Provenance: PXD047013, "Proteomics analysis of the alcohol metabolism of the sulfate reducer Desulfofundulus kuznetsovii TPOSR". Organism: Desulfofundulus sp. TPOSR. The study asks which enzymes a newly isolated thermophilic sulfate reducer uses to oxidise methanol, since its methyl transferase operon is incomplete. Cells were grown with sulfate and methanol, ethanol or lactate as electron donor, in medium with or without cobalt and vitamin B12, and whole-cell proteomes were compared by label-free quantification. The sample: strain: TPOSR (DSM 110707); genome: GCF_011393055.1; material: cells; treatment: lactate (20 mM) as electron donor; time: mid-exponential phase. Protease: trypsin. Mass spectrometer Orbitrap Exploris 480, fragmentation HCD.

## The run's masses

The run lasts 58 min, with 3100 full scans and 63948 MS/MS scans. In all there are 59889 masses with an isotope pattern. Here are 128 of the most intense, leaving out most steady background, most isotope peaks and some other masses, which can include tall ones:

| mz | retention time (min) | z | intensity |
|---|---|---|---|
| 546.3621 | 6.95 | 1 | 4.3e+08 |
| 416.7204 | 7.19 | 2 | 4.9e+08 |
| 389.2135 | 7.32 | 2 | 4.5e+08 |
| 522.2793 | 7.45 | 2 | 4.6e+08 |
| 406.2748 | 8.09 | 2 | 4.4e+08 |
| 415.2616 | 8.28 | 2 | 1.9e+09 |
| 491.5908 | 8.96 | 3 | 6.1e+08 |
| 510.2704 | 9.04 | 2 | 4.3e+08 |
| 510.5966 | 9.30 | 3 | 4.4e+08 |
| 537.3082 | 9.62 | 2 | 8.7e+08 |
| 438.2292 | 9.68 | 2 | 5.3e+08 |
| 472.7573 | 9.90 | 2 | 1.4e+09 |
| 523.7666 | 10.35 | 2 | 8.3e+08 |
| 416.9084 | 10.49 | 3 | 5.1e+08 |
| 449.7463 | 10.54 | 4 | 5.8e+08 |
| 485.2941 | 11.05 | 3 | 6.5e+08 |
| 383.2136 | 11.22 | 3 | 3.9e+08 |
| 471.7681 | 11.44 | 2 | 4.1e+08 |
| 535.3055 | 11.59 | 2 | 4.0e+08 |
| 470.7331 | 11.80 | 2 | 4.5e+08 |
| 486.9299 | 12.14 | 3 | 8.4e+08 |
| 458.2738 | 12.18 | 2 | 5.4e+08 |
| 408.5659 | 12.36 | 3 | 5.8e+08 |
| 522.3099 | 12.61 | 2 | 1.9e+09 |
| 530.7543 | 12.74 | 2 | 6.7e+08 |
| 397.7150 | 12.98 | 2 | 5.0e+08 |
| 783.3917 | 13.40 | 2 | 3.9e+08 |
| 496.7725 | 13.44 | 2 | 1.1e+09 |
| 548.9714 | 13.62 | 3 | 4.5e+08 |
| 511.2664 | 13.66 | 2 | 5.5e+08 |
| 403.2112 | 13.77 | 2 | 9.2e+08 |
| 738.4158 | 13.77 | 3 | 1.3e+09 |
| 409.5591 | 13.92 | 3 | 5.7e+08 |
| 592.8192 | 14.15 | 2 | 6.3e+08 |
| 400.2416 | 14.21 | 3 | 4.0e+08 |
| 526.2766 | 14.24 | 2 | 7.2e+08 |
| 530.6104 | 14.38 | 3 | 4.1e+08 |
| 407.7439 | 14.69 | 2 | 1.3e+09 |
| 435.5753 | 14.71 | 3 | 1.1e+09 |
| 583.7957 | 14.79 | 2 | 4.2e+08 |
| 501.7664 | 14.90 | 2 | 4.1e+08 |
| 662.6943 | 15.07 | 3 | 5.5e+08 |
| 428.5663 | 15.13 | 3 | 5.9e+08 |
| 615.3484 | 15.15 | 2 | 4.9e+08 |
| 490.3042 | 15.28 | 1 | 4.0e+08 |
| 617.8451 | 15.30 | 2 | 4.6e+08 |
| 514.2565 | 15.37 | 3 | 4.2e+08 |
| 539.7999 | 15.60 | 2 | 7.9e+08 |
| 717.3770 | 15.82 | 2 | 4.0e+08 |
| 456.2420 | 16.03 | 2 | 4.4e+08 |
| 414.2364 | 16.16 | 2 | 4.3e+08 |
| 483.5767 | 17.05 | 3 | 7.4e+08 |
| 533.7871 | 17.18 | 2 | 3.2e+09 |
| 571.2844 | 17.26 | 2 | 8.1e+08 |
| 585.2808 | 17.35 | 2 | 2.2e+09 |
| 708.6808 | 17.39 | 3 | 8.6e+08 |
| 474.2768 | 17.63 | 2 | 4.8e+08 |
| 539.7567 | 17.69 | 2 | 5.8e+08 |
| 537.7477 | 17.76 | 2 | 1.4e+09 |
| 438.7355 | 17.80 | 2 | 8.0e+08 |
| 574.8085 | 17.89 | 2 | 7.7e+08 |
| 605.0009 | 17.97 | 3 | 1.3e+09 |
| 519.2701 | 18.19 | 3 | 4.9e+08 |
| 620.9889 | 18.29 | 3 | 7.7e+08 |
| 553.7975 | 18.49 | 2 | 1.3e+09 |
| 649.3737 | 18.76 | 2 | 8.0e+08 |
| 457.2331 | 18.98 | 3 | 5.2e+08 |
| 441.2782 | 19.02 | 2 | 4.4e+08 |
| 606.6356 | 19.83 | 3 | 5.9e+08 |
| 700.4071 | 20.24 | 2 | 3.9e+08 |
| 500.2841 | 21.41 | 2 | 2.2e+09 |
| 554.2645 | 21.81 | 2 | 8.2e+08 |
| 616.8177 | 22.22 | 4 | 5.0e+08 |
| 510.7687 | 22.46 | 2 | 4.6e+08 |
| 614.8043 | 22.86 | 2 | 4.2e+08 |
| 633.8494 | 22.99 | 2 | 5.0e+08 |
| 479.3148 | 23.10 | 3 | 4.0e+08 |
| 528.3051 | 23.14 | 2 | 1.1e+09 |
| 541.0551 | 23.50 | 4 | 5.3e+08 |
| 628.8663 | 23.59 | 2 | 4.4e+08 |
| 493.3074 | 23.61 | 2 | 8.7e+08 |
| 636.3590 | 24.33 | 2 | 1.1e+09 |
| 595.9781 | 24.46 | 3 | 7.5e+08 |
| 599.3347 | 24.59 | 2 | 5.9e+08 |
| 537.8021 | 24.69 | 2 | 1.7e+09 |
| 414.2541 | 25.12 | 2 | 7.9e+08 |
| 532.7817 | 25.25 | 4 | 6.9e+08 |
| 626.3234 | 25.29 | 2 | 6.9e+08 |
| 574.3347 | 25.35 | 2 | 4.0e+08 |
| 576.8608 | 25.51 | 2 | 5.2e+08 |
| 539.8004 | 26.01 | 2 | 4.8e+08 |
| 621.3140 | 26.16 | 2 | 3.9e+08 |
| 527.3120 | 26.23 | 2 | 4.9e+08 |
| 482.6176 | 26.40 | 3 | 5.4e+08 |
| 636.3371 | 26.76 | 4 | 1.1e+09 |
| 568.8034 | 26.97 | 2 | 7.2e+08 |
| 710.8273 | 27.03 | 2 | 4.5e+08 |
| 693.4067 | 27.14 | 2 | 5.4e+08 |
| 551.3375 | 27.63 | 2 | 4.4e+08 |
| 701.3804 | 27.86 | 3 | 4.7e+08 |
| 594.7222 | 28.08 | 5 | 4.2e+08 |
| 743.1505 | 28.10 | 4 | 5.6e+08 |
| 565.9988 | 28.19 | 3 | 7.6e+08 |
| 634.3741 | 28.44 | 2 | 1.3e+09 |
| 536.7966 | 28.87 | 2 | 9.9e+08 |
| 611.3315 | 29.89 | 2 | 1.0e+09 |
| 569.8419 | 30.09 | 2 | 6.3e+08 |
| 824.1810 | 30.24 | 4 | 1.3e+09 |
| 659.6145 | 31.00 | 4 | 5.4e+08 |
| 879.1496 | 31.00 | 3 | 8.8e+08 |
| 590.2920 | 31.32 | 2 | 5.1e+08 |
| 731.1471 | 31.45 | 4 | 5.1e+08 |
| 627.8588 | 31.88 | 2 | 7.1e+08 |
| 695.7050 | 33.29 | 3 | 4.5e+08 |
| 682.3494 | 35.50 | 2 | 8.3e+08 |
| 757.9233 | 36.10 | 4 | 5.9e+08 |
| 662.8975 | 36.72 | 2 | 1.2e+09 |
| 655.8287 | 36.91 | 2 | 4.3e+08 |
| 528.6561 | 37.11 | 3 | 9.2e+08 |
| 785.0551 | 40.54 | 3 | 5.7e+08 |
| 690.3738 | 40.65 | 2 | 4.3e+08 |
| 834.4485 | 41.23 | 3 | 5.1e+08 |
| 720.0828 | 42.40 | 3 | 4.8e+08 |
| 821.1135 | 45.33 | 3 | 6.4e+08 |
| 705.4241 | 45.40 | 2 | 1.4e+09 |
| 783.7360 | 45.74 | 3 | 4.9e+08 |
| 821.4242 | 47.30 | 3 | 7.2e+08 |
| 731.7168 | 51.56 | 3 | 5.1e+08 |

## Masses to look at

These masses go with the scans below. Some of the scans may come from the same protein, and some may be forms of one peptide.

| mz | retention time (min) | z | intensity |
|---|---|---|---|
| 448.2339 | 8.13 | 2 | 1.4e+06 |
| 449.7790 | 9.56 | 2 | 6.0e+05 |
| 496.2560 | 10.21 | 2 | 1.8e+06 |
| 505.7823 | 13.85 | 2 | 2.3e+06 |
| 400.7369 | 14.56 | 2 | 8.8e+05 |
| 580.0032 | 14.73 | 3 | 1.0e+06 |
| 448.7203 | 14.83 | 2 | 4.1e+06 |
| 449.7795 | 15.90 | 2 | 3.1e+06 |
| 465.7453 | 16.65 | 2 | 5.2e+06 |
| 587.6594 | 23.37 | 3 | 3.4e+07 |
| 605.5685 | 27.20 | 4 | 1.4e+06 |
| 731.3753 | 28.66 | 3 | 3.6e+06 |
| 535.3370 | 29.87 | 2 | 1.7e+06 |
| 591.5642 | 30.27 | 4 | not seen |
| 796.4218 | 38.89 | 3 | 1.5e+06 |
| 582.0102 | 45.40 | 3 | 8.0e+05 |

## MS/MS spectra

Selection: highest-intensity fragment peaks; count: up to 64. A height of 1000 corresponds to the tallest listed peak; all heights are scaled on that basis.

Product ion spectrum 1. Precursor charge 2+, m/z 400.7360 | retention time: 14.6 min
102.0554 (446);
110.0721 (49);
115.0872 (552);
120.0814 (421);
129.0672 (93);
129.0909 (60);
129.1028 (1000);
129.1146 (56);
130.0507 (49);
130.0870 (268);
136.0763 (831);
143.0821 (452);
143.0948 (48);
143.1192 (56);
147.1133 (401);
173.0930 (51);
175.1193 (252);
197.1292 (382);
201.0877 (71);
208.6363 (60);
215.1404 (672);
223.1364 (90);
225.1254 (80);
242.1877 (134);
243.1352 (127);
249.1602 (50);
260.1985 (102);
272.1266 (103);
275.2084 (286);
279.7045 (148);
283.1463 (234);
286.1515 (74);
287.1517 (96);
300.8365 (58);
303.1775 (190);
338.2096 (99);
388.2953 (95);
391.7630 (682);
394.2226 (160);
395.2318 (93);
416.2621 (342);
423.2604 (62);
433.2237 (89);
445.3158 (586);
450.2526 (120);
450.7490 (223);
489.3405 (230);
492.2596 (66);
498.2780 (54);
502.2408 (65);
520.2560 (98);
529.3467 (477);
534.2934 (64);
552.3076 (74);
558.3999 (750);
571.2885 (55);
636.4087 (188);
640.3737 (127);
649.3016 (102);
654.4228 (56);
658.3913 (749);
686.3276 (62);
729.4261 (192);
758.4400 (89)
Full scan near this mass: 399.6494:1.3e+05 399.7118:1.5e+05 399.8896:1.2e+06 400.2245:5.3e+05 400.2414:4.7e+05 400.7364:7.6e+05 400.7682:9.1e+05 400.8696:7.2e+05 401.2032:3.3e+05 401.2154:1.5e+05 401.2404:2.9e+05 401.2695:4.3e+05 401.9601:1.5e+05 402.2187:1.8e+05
Identified fragments:
102.0554,imm. E
115.0872,a2
129.1146,imm. R
143.0821,b2
175.1193,y1
272.1266,b3
286.1515,y2-NH3
303.1775,y2
416.2621,y3
529.3467,y4
640.3737,y5-H2O
658.3913,y5
729.4261,y6
Sequence: AAELLQR
Confidence in the match: fairly confident
Source protein: 4-diphosphocytidyl-2-C-methyl-D-erythritol kinase (ispE, A0A1M6CU04, Desulfofundulus thermosubterraneus)

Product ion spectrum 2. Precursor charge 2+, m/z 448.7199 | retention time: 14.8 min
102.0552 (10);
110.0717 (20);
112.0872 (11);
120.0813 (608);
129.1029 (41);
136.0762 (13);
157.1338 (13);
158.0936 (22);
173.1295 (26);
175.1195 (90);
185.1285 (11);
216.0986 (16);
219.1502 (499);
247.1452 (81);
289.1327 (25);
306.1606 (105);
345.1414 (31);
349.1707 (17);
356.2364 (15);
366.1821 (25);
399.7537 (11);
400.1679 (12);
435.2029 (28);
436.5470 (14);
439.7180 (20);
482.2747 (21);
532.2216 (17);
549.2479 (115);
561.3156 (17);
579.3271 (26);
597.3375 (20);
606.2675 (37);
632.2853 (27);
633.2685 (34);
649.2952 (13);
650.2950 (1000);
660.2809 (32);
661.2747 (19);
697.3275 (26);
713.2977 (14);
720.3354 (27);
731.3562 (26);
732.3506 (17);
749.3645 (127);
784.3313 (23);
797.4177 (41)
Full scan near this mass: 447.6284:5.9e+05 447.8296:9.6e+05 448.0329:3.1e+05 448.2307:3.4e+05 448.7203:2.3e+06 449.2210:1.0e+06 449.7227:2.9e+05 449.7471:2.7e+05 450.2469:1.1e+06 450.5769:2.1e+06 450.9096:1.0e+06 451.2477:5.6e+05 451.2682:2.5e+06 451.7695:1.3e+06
Identified fragments:
102.0552,imm. E
112.0872,imm. R-NH3
120.0813,imm. F
158.0936,y1-NH3
175.1195,y1
216.0986,internal TN
219.1502,a2
247.1452,b2
289.1327,y2-NH3
306.1606,y2
345.1414,internal TNE
366.1821,y6-H2O++
435.2029,y3
439.7180,prec-H2O++
532.2216,y4-NH3
549.2479,y4
632.2853,y5-H2O
633.2685,y5-NH3
650.2950,y5
731.3562,y6-H2O
749.3645,y6
Sequence: FVTNEMR
Confidence in the match: confident
Source protein: CoA transferase (GFC01_05700, A0A6N7IQ95, Desulfofundulus thermobenzoicus)

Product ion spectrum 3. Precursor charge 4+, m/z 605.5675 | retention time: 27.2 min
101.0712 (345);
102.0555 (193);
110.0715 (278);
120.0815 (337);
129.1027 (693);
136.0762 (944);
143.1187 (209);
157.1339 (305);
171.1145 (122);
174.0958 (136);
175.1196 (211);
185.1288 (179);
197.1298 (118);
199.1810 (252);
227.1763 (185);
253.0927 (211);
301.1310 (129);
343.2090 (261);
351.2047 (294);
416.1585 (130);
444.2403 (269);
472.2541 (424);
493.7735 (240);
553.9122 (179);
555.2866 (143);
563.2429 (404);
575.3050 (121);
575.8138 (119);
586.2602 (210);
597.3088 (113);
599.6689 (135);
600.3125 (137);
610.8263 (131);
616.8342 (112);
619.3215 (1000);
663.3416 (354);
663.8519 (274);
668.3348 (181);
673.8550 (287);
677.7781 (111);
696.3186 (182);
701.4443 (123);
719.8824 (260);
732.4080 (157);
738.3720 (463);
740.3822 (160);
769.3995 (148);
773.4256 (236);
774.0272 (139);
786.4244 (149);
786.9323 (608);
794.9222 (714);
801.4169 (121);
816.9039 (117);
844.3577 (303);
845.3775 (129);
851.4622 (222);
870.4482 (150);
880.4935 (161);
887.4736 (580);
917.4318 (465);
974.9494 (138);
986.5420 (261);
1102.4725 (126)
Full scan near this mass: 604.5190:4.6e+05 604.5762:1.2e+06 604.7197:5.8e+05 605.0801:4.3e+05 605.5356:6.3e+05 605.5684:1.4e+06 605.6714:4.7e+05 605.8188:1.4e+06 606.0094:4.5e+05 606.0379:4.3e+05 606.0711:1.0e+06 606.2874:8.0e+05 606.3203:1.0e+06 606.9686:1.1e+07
Identified fragments: -
Sequence: no confident match

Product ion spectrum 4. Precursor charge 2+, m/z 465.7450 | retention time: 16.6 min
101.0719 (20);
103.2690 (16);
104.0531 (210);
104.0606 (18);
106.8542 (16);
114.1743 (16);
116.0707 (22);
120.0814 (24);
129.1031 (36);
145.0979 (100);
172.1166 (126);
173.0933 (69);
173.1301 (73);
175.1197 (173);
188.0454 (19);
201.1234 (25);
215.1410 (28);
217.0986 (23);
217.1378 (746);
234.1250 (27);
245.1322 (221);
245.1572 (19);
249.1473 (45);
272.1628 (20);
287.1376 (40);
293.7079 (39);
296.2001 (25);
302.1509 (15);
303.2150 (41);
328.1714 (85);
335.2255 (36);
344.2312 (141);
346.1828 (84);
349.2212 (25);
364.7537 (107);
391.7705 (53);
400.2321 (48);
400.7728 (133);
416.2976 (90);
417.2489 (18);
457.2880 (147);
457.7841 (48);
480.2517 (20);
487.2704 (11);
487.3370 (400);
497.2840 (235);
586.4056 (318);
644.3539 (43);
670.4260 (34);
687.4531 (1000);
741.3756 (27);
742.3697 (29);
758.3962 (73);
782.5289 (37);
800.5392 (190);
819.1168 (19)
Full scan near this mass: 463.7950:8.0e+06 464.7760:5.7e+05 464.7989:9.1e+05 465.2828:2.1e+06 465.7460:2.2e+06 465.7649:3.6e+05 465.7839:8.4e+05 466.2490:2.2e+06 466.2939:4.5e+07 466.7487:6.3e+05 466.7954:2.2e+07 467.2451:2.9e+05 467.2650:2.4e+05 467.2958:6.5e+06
Identified fragments:
101.0719,imm. Q
120.0814,imm. F
145.0979,a2
173.0933,b2
175.1197,y1
249.1473,y4++
287.1376,b3
400.2321,y3
480.2517,y4-NH3
497.2840,y4
644.3539,y5
741.3756,y6-NH3
758.3962,y6
Sequence: TANFPPQR
Confidence in the match: confident
Source protein: Chemotaxis protein MotB (SAMN02745219_02753, A0A1M6K0Y9, Desulfofundulus thermosubterraneus)
Another precursor seems to contribute: MLTVAIKR, charge 2, m/z 466.29; its peaks: b2 245.1322, y2 303.2150, b3 346.1828, y3 416.2976, y4 487.3370, y5 586.4056, y6 687.4531, y7 800.5392

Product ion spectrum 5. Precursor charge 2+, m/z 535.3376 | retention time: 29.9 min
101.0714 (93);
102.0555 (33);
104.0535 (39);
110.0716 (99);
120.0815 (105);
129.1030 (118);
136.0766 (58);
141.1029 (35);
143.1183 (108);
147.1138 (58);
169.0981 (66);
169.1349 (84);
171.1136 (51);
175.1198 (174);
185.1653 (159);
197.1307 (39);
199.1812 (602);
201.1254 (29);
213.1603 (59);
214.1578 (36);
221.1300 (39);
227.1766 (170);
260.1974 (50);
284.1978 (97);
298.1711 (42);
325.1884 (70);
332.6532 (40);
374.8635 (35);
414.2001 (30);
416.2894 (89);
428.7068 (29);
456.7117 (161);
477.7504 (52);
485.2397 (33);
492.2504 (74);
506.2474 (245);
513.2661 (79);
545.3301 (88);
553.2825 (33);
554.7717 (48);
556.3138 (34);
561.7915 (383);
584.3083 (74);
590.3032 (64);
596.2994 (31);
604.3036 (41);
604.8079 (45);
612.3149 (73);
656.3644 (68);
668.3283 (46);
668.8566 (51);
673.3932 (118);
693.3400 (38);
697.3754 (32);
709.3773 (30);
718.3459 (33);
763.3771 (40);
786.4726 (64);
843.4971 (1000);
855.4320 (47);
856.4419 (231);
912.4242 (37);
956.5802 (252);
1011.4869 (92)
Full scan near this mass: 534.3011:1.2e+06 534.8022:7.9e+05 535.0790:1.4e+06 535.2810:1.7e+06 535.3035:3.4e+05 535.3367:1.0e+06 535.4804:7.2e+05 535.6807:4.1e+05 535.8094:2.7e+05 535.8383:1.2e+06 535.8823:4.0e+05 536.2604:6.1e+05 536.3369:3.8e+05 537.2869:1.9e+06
Identified fragments:
101.0714,imm. Q
102.0555,imm. E
129.1030,y1-H2O
143.1183,internal LG-CO
147.1138,y1
171.1136,internal LG
185.1653,internal VL-CO
199.1812,a2
213.1603,internal VL
227.1766,b2
260.1974,y2
284.1978,b3
414.2001,internal QEGV
416.2894,y4
545.3301,y5
656.3644,y6-NH3
673.3932,y6
786.4726,y7
843.4971,y8
956.5802,y9
Sequence: ILGLQEGVLK
Confidence in the match: confident
Source protein: Dihydroorotase (pyrC, A0A1M6BSX6, Desulfofundulus thermosubterraneus)

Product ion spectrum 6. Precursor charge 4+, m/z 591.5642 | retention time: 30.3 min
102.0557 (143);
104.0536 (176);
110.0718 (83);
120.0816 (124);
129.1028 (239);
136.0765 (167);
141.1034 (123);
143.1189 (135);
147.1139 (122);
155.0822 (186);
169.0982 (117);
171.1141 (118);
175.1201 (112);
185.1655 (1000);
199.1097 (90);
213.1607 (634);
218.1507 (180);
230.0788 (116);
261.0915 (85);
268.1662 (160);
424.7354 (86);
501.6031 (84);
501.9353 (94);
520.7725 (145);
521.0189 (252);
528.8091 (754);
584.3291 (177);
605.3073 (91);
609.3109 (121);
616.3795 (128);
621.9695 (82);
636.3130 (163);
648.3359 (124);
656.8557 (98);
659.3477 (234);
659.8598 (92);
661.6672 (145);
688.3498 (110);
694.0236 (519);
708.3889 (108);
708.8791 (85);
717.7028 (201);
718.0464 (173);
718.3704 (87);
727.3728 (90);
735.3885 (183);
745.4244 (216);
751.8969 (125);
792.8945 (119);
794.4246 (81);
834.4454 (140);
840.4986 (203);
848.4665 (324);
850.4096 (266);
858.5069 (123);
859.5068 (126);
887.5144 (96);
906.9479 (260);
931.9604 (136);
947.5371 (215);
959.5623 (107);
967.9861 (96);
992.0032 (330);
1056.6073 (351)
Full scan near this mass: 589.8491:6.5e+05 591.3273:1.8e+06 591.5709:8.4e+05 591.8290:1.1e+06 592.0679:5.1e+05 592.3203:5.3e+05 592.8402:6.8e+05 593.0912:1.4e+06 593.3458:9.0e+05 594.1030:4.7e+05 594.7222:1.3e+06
Identified fragments:
102.0557,imm. E
104.0536,imm. M
110.0718,imm. H
120.0816,imm. F
129.1028,y1-H2O
147.1139,y1
185.1655,a2
213.1607,b2
218.1507,y2
268.1662,internal VAP
520.7725,y18++++
521.0189,y18++++ isotope
609.3109,y10++
648.3359,y6
661.6672,y17+++
694.0236,y18+++
717.7028,y19+++
718.3704,y12-H2O++
727.3728,y12++
792.8945,y13++
850.4096,y14++
906.9479,y15++
992.0032,y17++
Sequence: LVAPGLIDMHVHFREPGFEAK
Confidence in the match: confident
Source protein: Dihydroorotase (pyrC, A0A1M6BSX6, Desulfofundulus thermosubterraneus)
Another precursor seems to contribute: VIVVHGDQVVMEPTLEEALKR, charge 4, m/z 591.33; its peaks: y1 175.1201, y5 616.3795, y6 745.4244, b8 848.4665, y7 858.5069, b9 947.5371, y8 959.5623, y9 1056.6073

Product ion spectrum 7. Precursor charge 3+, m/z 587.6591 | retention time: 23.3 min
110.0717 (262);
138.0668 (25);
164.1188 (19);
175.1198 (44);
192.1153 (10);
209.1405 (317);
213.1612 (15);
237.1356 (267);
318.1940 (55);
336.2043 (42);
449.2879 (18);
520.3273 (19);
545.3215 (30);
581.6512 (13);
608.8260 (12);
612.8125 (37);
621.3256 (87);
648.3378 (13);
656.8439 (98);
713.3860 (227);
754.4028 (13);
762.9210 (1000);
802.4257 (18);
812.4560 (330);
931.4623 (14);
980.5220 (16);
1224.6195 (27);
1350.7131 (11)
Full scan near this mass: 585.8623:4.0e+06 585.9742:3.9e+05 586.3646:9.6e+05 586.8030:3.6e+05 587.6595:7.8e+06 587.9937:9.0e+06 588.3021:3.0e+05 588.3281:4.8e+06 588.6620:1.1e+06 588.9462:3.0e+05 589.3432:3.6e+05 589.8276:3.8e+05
Identified fragments:
110.0717,imm. H
175.1198,y1
209.1405,a2
213.1612,internal VL
237.1356,b2
318.1940,b3-H2O
336.2043,b3
449.2879,b4
520.3273,b5
545.3215,y4
581.6512,prec-H2O+++
608.8260,b12++
612.8125,y11-NH3++
621.3256,y11++
656.8439,y12++
713.3860,y13++
754.4028,y14-NH3++
762.9210,y14++
802.4257,y7
812.4560,y15++
931.4623,y8
1224.6195,y11-NH3
Sequence: HVVLAPGREGAEWLAR
Confidence in the match: confident
Source protein: FAD-dependent protein C-terminal domain-containing protein (SAMN02745219_00819, A0A1M6D481, Desulfofundulus thermosubterraneus)

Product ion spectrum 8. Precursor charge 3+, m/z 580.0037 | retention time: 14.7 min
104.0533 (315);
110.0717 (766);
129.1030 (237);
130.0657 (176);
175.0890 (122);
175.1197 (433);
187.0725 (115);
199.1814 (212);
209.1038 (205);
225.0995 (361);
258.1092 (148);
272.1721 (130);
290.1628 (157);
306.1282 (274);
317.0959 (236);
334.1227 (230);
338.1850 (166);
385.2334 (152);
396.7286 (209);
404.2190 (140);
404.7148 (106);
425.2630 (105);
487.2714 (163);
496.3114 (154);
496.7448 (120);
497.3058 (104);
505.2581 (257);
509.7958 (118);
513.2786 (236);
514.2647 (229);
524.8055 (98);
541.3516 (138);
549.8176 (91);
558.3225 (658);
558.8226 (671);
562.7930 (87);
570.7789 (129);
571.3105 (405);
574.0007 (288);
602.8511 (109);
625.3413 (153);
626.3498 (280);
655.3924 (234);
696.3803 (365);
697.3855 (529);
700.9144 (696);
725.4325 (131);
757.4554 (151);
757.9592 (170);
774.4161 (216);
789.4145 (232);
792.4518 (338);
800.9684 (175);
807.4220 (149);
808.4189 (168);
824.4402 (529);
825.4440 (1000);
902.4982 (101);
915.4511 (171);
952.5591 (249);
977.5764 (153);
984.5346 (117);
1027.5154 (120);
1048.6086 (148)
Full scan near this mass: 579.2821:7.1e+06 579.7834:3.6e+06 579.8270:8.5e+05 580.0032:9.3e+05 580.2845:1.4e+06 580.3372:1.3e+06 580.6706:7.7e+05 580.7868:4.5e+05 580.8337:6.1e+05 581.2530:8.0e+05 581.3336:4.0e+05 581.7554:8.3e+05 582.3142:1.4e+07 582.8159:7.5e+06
Identified fragments: -
Sequence: unknown

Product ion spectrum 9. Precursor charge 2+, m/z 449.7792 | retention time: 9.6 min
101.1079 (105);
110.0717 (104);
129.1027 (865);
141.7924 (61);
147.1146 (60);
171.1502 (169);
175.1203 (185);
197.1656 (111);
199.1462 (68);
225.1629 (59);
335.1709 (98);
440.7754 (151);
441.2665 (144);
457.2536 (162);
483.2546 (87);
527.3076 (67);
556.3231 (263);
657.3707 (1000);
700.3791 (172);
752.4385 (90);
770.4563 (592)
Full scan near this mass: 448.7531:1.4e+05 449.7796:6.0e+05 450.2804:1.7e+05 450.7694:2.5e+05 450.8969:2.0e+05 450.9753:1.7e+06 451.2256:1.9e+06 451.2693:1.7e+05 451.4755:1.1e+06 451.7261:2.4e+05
Identified fragments:
101.1079,a1
175.1203,y1
225.1629,b2-NH3
440.7754,prec-H2O++
441.2665,prec-NH3++
457.2536,y4
556.3231,y5
657.3707,y6
752.4385,y7-H2O
770.4563,y7
Sequence: KLTVNPAR
Confidence in the match: confident
Source protein: Dihydroorotase (pyrC, A0A1M6BSX6, Desulfofundulus thermosubterraneus)

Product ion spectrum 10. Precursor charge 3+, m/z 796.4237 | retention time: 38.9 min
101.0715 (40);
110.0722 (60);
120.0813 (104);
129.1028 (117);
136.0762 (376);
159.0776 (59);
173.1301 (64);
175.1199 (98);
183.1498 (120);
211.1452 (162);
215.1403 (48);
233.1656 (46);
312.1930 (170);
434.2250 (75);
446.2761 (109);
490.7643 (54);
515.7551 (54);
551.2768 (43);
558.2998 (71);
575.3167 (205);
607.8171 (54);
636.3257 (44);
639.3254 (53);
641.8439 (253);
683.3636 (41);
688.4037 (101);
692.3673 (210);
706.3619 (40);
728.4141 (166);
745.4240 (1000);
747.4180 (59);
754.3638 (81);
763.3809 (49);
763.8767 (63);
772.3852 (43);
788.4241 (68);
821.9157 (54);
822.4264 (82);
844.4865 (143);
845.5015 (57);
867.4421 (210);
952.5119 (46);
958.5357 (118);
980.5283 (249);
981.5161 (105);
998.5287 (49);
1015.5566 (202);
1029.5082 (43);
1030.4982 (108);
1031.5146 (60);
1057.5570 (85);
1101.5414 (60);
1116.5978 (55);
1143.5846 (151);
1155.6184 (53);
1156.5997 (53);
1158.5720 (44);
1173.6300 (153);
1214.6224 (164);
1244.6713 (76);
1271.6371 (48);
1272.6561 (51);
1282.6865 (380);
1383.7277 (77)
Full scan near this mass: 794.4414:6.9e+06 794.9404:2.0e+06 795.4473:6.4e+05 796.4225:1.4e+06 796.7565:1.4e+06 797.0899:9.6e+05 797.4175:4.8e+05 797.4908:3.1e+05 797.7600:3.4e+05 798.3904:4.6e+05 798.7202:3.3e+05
Identified fragments:
110.0722,imm. H
120.0813,imm. F
136.0762,imm. Y
159.0776,internal GT
175.1199,y1
183.1498,a2
211.1452,b2
434.2250,b8++
446.2761,y4
490.7643,b9++
575.3167,y5
607.8171,b11++
636.3257,b12++
639.3254,b6
688.4037,y6
706.3619,b14-H2O++
745.4240,y7
763.3809,b15-H2O++
763.8767,b15-NH3++
772.3852,b15++
821.9157,b16++
844.4865,y8
867.4421,b8
958.5357,y9
980.5283,b9
998.5287,y10-NH3
1015.5566,y10
1116.5978,y11
1143.5846,b10
1155.6184,y12-H2O
1156.5997,y12-NH3
1173.6300,y12
1214.6224,b11
1244.6713,y13
1271.6371,b12
Sequence: IPGSHFLDLYAGTGNVGIEALSR
Confidence in the match: confident
Source protein: 16S rRNA (Guanine(966)-N(2))-methyltransferase RsmD (SAMN02745219_02878, A0A1M6KGM6, Desulfofundulus thermosubterraneus)

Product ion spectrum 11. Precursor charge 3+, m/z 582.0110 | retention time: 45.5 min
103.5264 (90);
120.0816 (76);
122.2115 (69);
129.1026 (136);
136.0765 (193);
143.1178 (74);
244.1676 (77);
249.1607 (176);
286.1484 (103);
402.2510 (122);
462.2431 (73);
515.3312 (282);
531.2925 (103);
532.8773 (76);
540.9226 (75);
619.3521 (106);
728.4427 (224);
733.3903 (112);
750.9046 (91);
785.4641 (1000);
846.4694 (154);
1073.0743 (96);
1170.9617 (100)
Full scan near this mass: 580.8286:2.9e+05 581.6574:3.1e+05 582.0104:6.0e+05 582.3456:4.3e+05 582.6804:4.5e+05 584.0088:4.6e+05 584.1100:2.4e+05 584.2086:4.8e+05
Identified fragments:
136.0765,imm. Y
249.1607,a2
286.1484,y2-NH3
402.2510,y3
515.3312,y4
619.3521,b6
728.4427,y7
733.3903,b7
785.4641,y8
846.4694,b8
Sequence: YIASLANLLGGGVIVQR
Confidence in the match: fairly confident
Source protein: FAD-dependent protein C-terminal domain-containing protein (SAMN02745219_00819, A0A1M6D481, Desulfofundulus thermosubterraneus)

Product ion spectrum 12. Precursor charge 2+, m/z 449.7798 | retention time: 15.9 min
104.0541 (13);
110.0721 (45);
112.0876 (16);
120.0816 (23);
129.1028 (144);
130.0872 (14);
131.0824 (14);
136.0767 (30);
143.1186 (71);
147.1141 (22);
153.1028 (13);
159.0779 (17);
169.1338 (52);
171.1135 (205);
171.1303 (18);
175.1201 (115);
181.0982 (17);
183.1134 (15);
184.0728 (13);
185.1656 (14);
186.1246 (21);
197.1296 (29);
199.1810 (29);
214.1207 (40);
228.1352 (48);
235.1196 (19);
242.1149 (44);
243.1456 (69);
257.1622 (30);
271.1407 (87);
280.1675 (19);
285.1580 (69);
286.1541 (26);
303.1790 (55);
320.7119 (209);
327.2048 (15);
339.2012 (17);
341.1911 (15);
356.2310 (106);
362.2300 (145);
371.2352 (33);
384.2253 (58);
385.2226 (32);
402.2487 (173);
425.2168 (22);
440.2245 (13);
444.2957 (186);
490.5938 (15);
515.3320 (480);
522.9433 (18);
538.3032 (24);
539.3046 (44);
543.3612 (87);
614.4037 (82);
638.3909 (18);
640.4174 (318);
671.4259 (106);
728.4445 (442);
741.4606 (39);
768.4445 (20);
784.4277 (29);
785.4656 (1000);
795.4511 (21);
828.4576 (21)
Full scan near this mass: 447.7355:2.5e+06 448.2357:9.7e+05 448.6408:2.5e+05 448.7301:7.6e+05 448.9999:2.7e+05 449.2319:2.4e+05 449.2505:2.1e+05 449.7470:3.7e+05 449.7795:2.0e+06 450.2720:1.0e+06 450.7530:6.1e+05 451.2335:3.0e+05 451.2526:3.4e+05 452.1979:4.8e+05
Relative to scan 11, this peptide measures about 845.47 Da lighter. The peaks in common include that scan's y3, y4, y7 and y8.
Identified fragments:
112.0876,imm. R-NH3
143.1186,a2
153.1028,b2-H2O
171.1135,b2
175.1201,y1
214.1207,internal GGV
228.1352,b3
257.1622,a4
271.1407,internal GGGV
285.1580,b4
286.1541,y2-NH3
303.1790,y2
327.2048,internal GGVI
356.2310,a5
384.2253,b5
385.2226,y3-NH3
402.2487,y3
515.3320,y4
614.4037,y5
671.4259,y6
728.4445,y7
768.4445,y8-NH3
785.4656,y8
Sequence: LGGGVIVQR
Confidence in the match: confident
Source protein: FAD-dependent protein C-terminal domain-containing protein (SAMN02745219_00819, A0A1M6D481, Desulfofundulus thermosubterraneus)

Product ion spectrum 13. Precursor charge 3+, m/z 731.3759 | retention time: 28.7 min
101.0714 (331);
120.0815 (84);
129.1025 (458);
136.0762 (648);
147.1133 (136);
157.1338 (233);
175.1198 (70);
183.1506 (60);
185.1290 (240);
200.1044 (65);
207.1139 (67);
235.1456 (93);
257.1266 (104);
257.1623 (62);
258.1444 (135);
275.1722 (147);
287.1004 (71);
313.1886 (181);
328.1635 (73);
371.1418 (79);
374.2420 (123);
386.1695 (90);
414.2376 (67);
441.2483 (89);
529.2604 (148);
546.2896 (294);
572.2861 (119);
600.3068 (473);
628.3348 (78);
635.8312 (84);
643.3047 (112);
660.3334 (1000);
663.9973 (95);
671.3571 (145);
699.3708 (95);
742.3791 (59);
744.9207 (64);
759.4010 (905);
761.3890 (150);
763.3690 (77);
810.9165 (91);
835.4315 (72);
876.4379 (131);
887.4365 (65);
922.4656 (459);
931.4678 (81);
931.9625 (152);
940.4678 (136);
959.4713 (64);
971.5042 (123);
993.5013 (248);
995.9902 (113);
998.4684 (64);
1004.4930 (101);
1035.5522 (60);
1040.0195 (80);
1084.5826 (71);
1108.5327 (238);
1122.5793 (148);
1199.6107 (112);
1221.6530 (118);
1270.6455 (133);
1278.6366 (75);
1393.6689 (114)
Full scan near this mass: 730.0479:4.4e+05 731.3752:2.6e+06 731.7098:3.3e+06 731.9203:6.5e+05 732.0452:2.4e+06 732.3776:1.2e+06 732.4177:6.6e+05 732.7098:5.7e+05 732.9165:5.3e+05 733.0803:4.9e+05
Identified fragments:
101.0714,imm. Q
129.1025,y1-H2O
136.0762,imm. Y
147.1133,y1
157.1338,a2
185.1290,b2
200.1044,internal AQ
257.1266,internal QQ
257.1623,y2-H2O
258.1444,y2-NH3
275.1722,y2
287.1004,internal NGD
313.1886,b3
328.1635,internal AQQ
374.2420,y3
386.1695,internal VNGD
414.2376,internal KDGL
441.2483,b4
529.2604,y5-NH3
546.2896,y5
572.2861,b5
600.3068,b11++
635.8312,b12++
643.3047,y6-NH3
660.3334,y6
671.3571,b6
742.3791,y7-NH3
759.4010,y7
761.3890,y14++
810.9165,y15++
876.4379,y16++
922.4656,y8
931.4678,y17-H2O++
931.9625,y17-NH3++
940.4678,y17++
959.4713,b18++
971.5042,b9
993.5013,y9
995.9902,y18-NH3++
1004.4930,y18++
1040.0195,y19++
1084.5826,b10
1108.5327,y10
1199.6107,b11
1270.6455,b12
1278.6366,y12
1393.6689,y13
Sequence: LAQQMVKDGLDAYVNGDVQK
Confidence in the match: confident
Source protein: Phosphate-specific transport system accessory protein PhoU (SAMN02745219_00663, A0A1M6CFH1, Desulfofundulus thermosubterraneus)
Another precursor seems to contribute: KLVSSLGVEEFVR, charge 2, m/z 731.92; its peaks: y1 175.1198, y7 835.4315, y9 1035.5522, y10 1122.5793, y11 1221.6530

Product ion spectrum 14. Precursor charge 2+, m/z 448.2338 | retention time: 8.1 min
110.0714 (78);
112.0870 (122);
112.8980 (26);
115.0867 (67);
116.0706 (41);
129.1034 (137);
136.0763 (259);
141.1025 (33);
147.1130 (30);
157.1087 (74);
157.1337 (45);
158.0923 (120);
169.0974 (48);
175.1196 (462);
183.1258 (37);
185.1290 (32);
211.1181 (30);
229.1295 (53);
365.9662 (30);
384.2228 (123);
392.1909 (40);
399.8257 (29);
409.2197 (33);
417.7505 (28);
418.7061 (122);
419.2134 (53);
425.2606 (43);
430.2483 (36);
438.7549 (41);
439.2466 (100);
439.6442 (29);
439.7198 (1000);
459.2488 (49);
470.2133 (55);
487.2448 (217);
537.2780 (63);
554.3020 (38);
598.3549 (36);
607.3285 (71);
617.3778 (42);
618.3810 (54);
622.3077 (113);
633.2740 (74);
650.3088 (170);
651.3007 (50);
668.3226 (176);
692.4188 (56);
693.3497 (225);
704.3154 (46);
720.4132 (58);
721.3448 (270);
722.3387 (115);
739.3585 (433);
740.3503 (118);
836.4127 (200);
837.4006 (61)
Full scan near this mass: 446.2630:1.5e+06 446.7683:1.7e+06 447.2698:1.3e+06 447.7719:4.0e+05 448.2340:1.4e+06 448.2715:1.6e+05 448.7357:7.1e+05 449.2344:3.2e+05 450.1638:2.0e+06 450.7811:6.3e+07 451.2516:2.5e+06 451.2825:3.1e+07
Identified fragments:
112.0870,imm. R-NH3
136.0763,imm. Y
157.1087,y1-H2O
158.0923,y1-NH3
175.1196,y1
211.1181,b2-NH3
229.1295,y2-NH3
392.1909,y3-NH3
409.2197,y3
439.7198,prec-NH3++
459.2488,a4
470.2133,b4-NH3
487.2448,b4
537.2780,y4
650.3088,b5
668.3226,y5
693.3497,a6
704.3154,b6-NH3
721.3448,b6
739.3585,y6
Sequence: RAMQYAR
Confidence in the match: confident
Source protein: Dihydroorotase (pyrC, A0A1M6BSX6, Desulfofundulus thermosubterraneus)

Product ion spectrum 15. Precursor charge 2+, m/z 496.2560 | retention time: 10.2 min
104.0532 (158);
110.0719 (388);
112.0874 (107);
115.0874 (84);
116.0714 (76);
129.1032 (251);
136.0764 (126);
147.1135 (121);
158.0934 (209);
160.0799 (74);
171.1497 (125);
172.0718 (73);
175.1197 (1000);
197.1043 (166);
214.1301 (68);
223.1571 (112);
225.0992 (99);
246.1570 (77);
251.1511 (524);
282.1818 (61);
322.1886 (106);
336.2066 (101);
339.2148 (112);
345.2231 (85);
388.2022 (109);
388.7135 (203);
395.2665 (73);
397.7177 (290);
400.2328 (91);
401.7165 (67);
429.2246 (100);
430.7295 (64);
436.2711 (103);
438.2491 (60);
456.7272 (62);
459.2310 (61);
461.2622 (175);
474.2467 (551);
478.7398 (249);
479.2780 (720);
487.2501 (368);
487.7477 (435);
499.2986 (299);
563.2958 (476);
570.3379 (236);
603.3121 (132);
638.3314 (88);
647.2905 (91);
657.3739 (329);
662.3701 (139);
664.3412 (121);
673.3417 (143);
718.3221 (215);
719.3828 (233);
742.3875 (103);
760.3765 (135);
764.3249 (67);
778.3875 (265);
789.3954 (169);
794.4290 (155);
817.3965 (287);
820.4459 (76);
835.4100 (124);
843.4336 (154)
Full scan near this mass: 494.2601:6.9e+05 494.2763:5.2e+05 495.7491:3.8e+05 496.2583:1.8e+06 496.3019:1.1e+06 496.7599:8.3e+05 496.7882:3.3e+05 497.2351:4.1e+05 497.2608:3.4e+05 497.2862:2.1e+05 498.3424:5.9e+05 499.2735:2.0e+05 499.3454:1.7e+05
Identified fragments:
112.0874,imm. R-NH3
158.0934,y1-NH3
175.1197,y1
197.1043,b2-NH3
214.1301,b2
429.2246,b4
459.2310,y8-NH3++
487.2501,prec-H2O++
487.7477,prec-NH3++
563.2958,y5
664.3412,y6
673.3417,b6
760.3765,b7
778.3875,y7
817.3965,b8
Sequence: GRNTPFSGR
Confidence in the match: fairly confident
Source protein: Dihydroorotase (pyrC, A0A1M6BSX6, Desulfofundulus thermosubterraneus)

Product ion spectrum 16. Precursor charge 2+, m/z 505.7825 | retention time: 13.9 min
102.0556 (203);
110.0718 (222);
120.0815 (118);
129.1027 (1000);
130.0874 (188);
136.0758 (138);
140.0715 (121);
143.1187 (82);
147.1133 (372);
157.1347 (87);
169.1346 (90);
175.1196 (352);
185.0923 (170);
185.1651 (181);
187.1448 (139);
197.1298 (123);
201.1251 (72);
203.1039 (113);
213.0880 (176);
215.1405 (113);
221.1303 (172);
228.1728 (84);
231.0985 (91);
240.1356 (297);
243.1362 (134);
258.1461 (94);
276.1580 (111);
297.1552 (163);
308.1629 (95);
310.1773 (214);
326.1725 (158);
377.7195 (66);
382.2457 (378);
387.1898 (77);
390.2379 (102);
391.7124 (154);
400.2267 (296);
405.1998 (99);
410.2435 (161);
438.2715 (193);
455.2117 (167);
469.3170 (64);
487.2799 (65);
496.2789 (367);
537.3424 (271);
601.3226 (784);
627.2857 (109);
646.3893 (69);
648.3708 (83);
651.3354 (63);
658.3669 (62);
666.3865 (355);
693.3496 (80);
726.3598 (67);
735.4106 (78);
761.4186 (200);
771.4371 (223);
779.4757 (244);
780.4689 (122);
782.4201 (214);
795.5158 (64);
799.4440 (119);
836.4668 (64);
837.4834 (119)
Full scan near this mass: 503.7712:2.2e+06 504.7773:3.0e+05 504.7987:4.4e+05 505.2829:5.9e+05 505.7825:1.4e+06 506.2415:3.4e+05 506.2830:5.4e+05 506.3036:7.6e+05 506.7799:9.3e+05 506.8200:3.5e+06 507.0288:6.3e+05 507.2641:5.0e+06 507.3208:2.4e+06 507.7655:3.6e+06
Identified fragments:
102.0556,imm. E
129.1027,y1-H2O
130.0874,y1-NH3
147.1133,y1
240.1356,b2
258.1461,y2-H2O
276.1580,y2
297.1552,b3
308.1629,internal PVE-H2O
326.1725,internal PVE
382.2457,a4
387.1898,y3-H2O
405.1998,y3
410.2435,b4
601.3226,y5
735.4106,b7
771.4371,y7
Sequence: (pyro)-QKGIPVEEK
Confidence in the match: confident
Source protein: Branched-chain-amino-acid aminotransferase (ilvE, A0A1M6E5K7, Desulfofundulus thermosubterraneus)

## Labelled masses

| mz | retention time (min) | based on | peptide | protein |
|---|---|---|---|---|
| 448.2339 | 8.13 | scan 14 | RAMQYAR | pyrC |
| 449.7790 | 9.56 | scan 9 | KLTVNPAR | pyrC |
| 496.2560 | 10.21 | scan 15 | GRNTPFSGR | pyrC |
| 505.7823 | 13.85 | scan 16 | (pyro)-QKGIPVEEK | ilvE |
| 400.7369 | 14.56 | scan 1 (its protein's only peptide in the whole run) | AAELLQR | ispE (rests on one peptide) |
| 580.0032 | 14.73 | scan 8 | unknown | - |
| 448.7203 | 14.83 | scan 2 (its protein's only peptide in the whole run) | FVTNEMR | CoA transferase (A0A6N7IQ95) (rests on one peptide) |
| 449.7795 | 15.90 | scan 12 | LGGGVIVQR | FAD-dependent protein C-terminal domain-containing protein (A0A1M6D481) |
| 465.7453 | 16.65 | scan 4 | TANFPPQR | Chemotaxis protein MotB (A0A1M6K0Y9) |
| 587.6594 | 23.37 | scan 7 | HVVLAPGREGAEWLAR | FAD-dependent protein C-terminal domain-containing protein (A0A1M6D481) |
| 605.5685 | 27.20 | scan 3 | unknown | - |
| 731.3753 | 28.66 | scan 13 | LAQQMVKDGLDAYVNGDVQK | Phosphate-specific transport system accessory protein PhoU (A0A1M6CFH1) |
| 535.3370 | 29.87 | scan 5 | ILGLQEGVLK | pyrC |
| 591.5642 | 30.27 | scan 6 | LVAPGLIDMHVHFREPGFEAK | pyrC |
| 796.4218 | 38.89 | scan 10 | IPGSHFLDLYAGTGNVGIEALSR | 16S rRNA (Guanine(966)-N(2))-methyltransferase RsmD (A0A1M6KGM6) |
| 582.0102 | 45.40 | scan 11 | YIASLANLLGGGVIVQR | FAD-dependent protein C-terminal domain-containing protein (A0A1M6D481) |

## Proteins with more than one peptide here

- Scans 5, 6, 9, 14 and 15: 5 peptides of Dihydroorotase (pyrC, A0A1M6BSX6, Desulfofundulus thermosubterraneus). These scans cover residues 52-72, 165-171, 354-371 and 398-406 of its 431 residues.
- Scans 7, 11 and 12: 3 peptides of FAD-dependent protein C-terminal domain-containing protein (SAMN02745219_00819, A0A1M6D481, Desulfofundulus thermosubterraneus). These scans cover residues 202-217 and 325-341 of its 465 residues.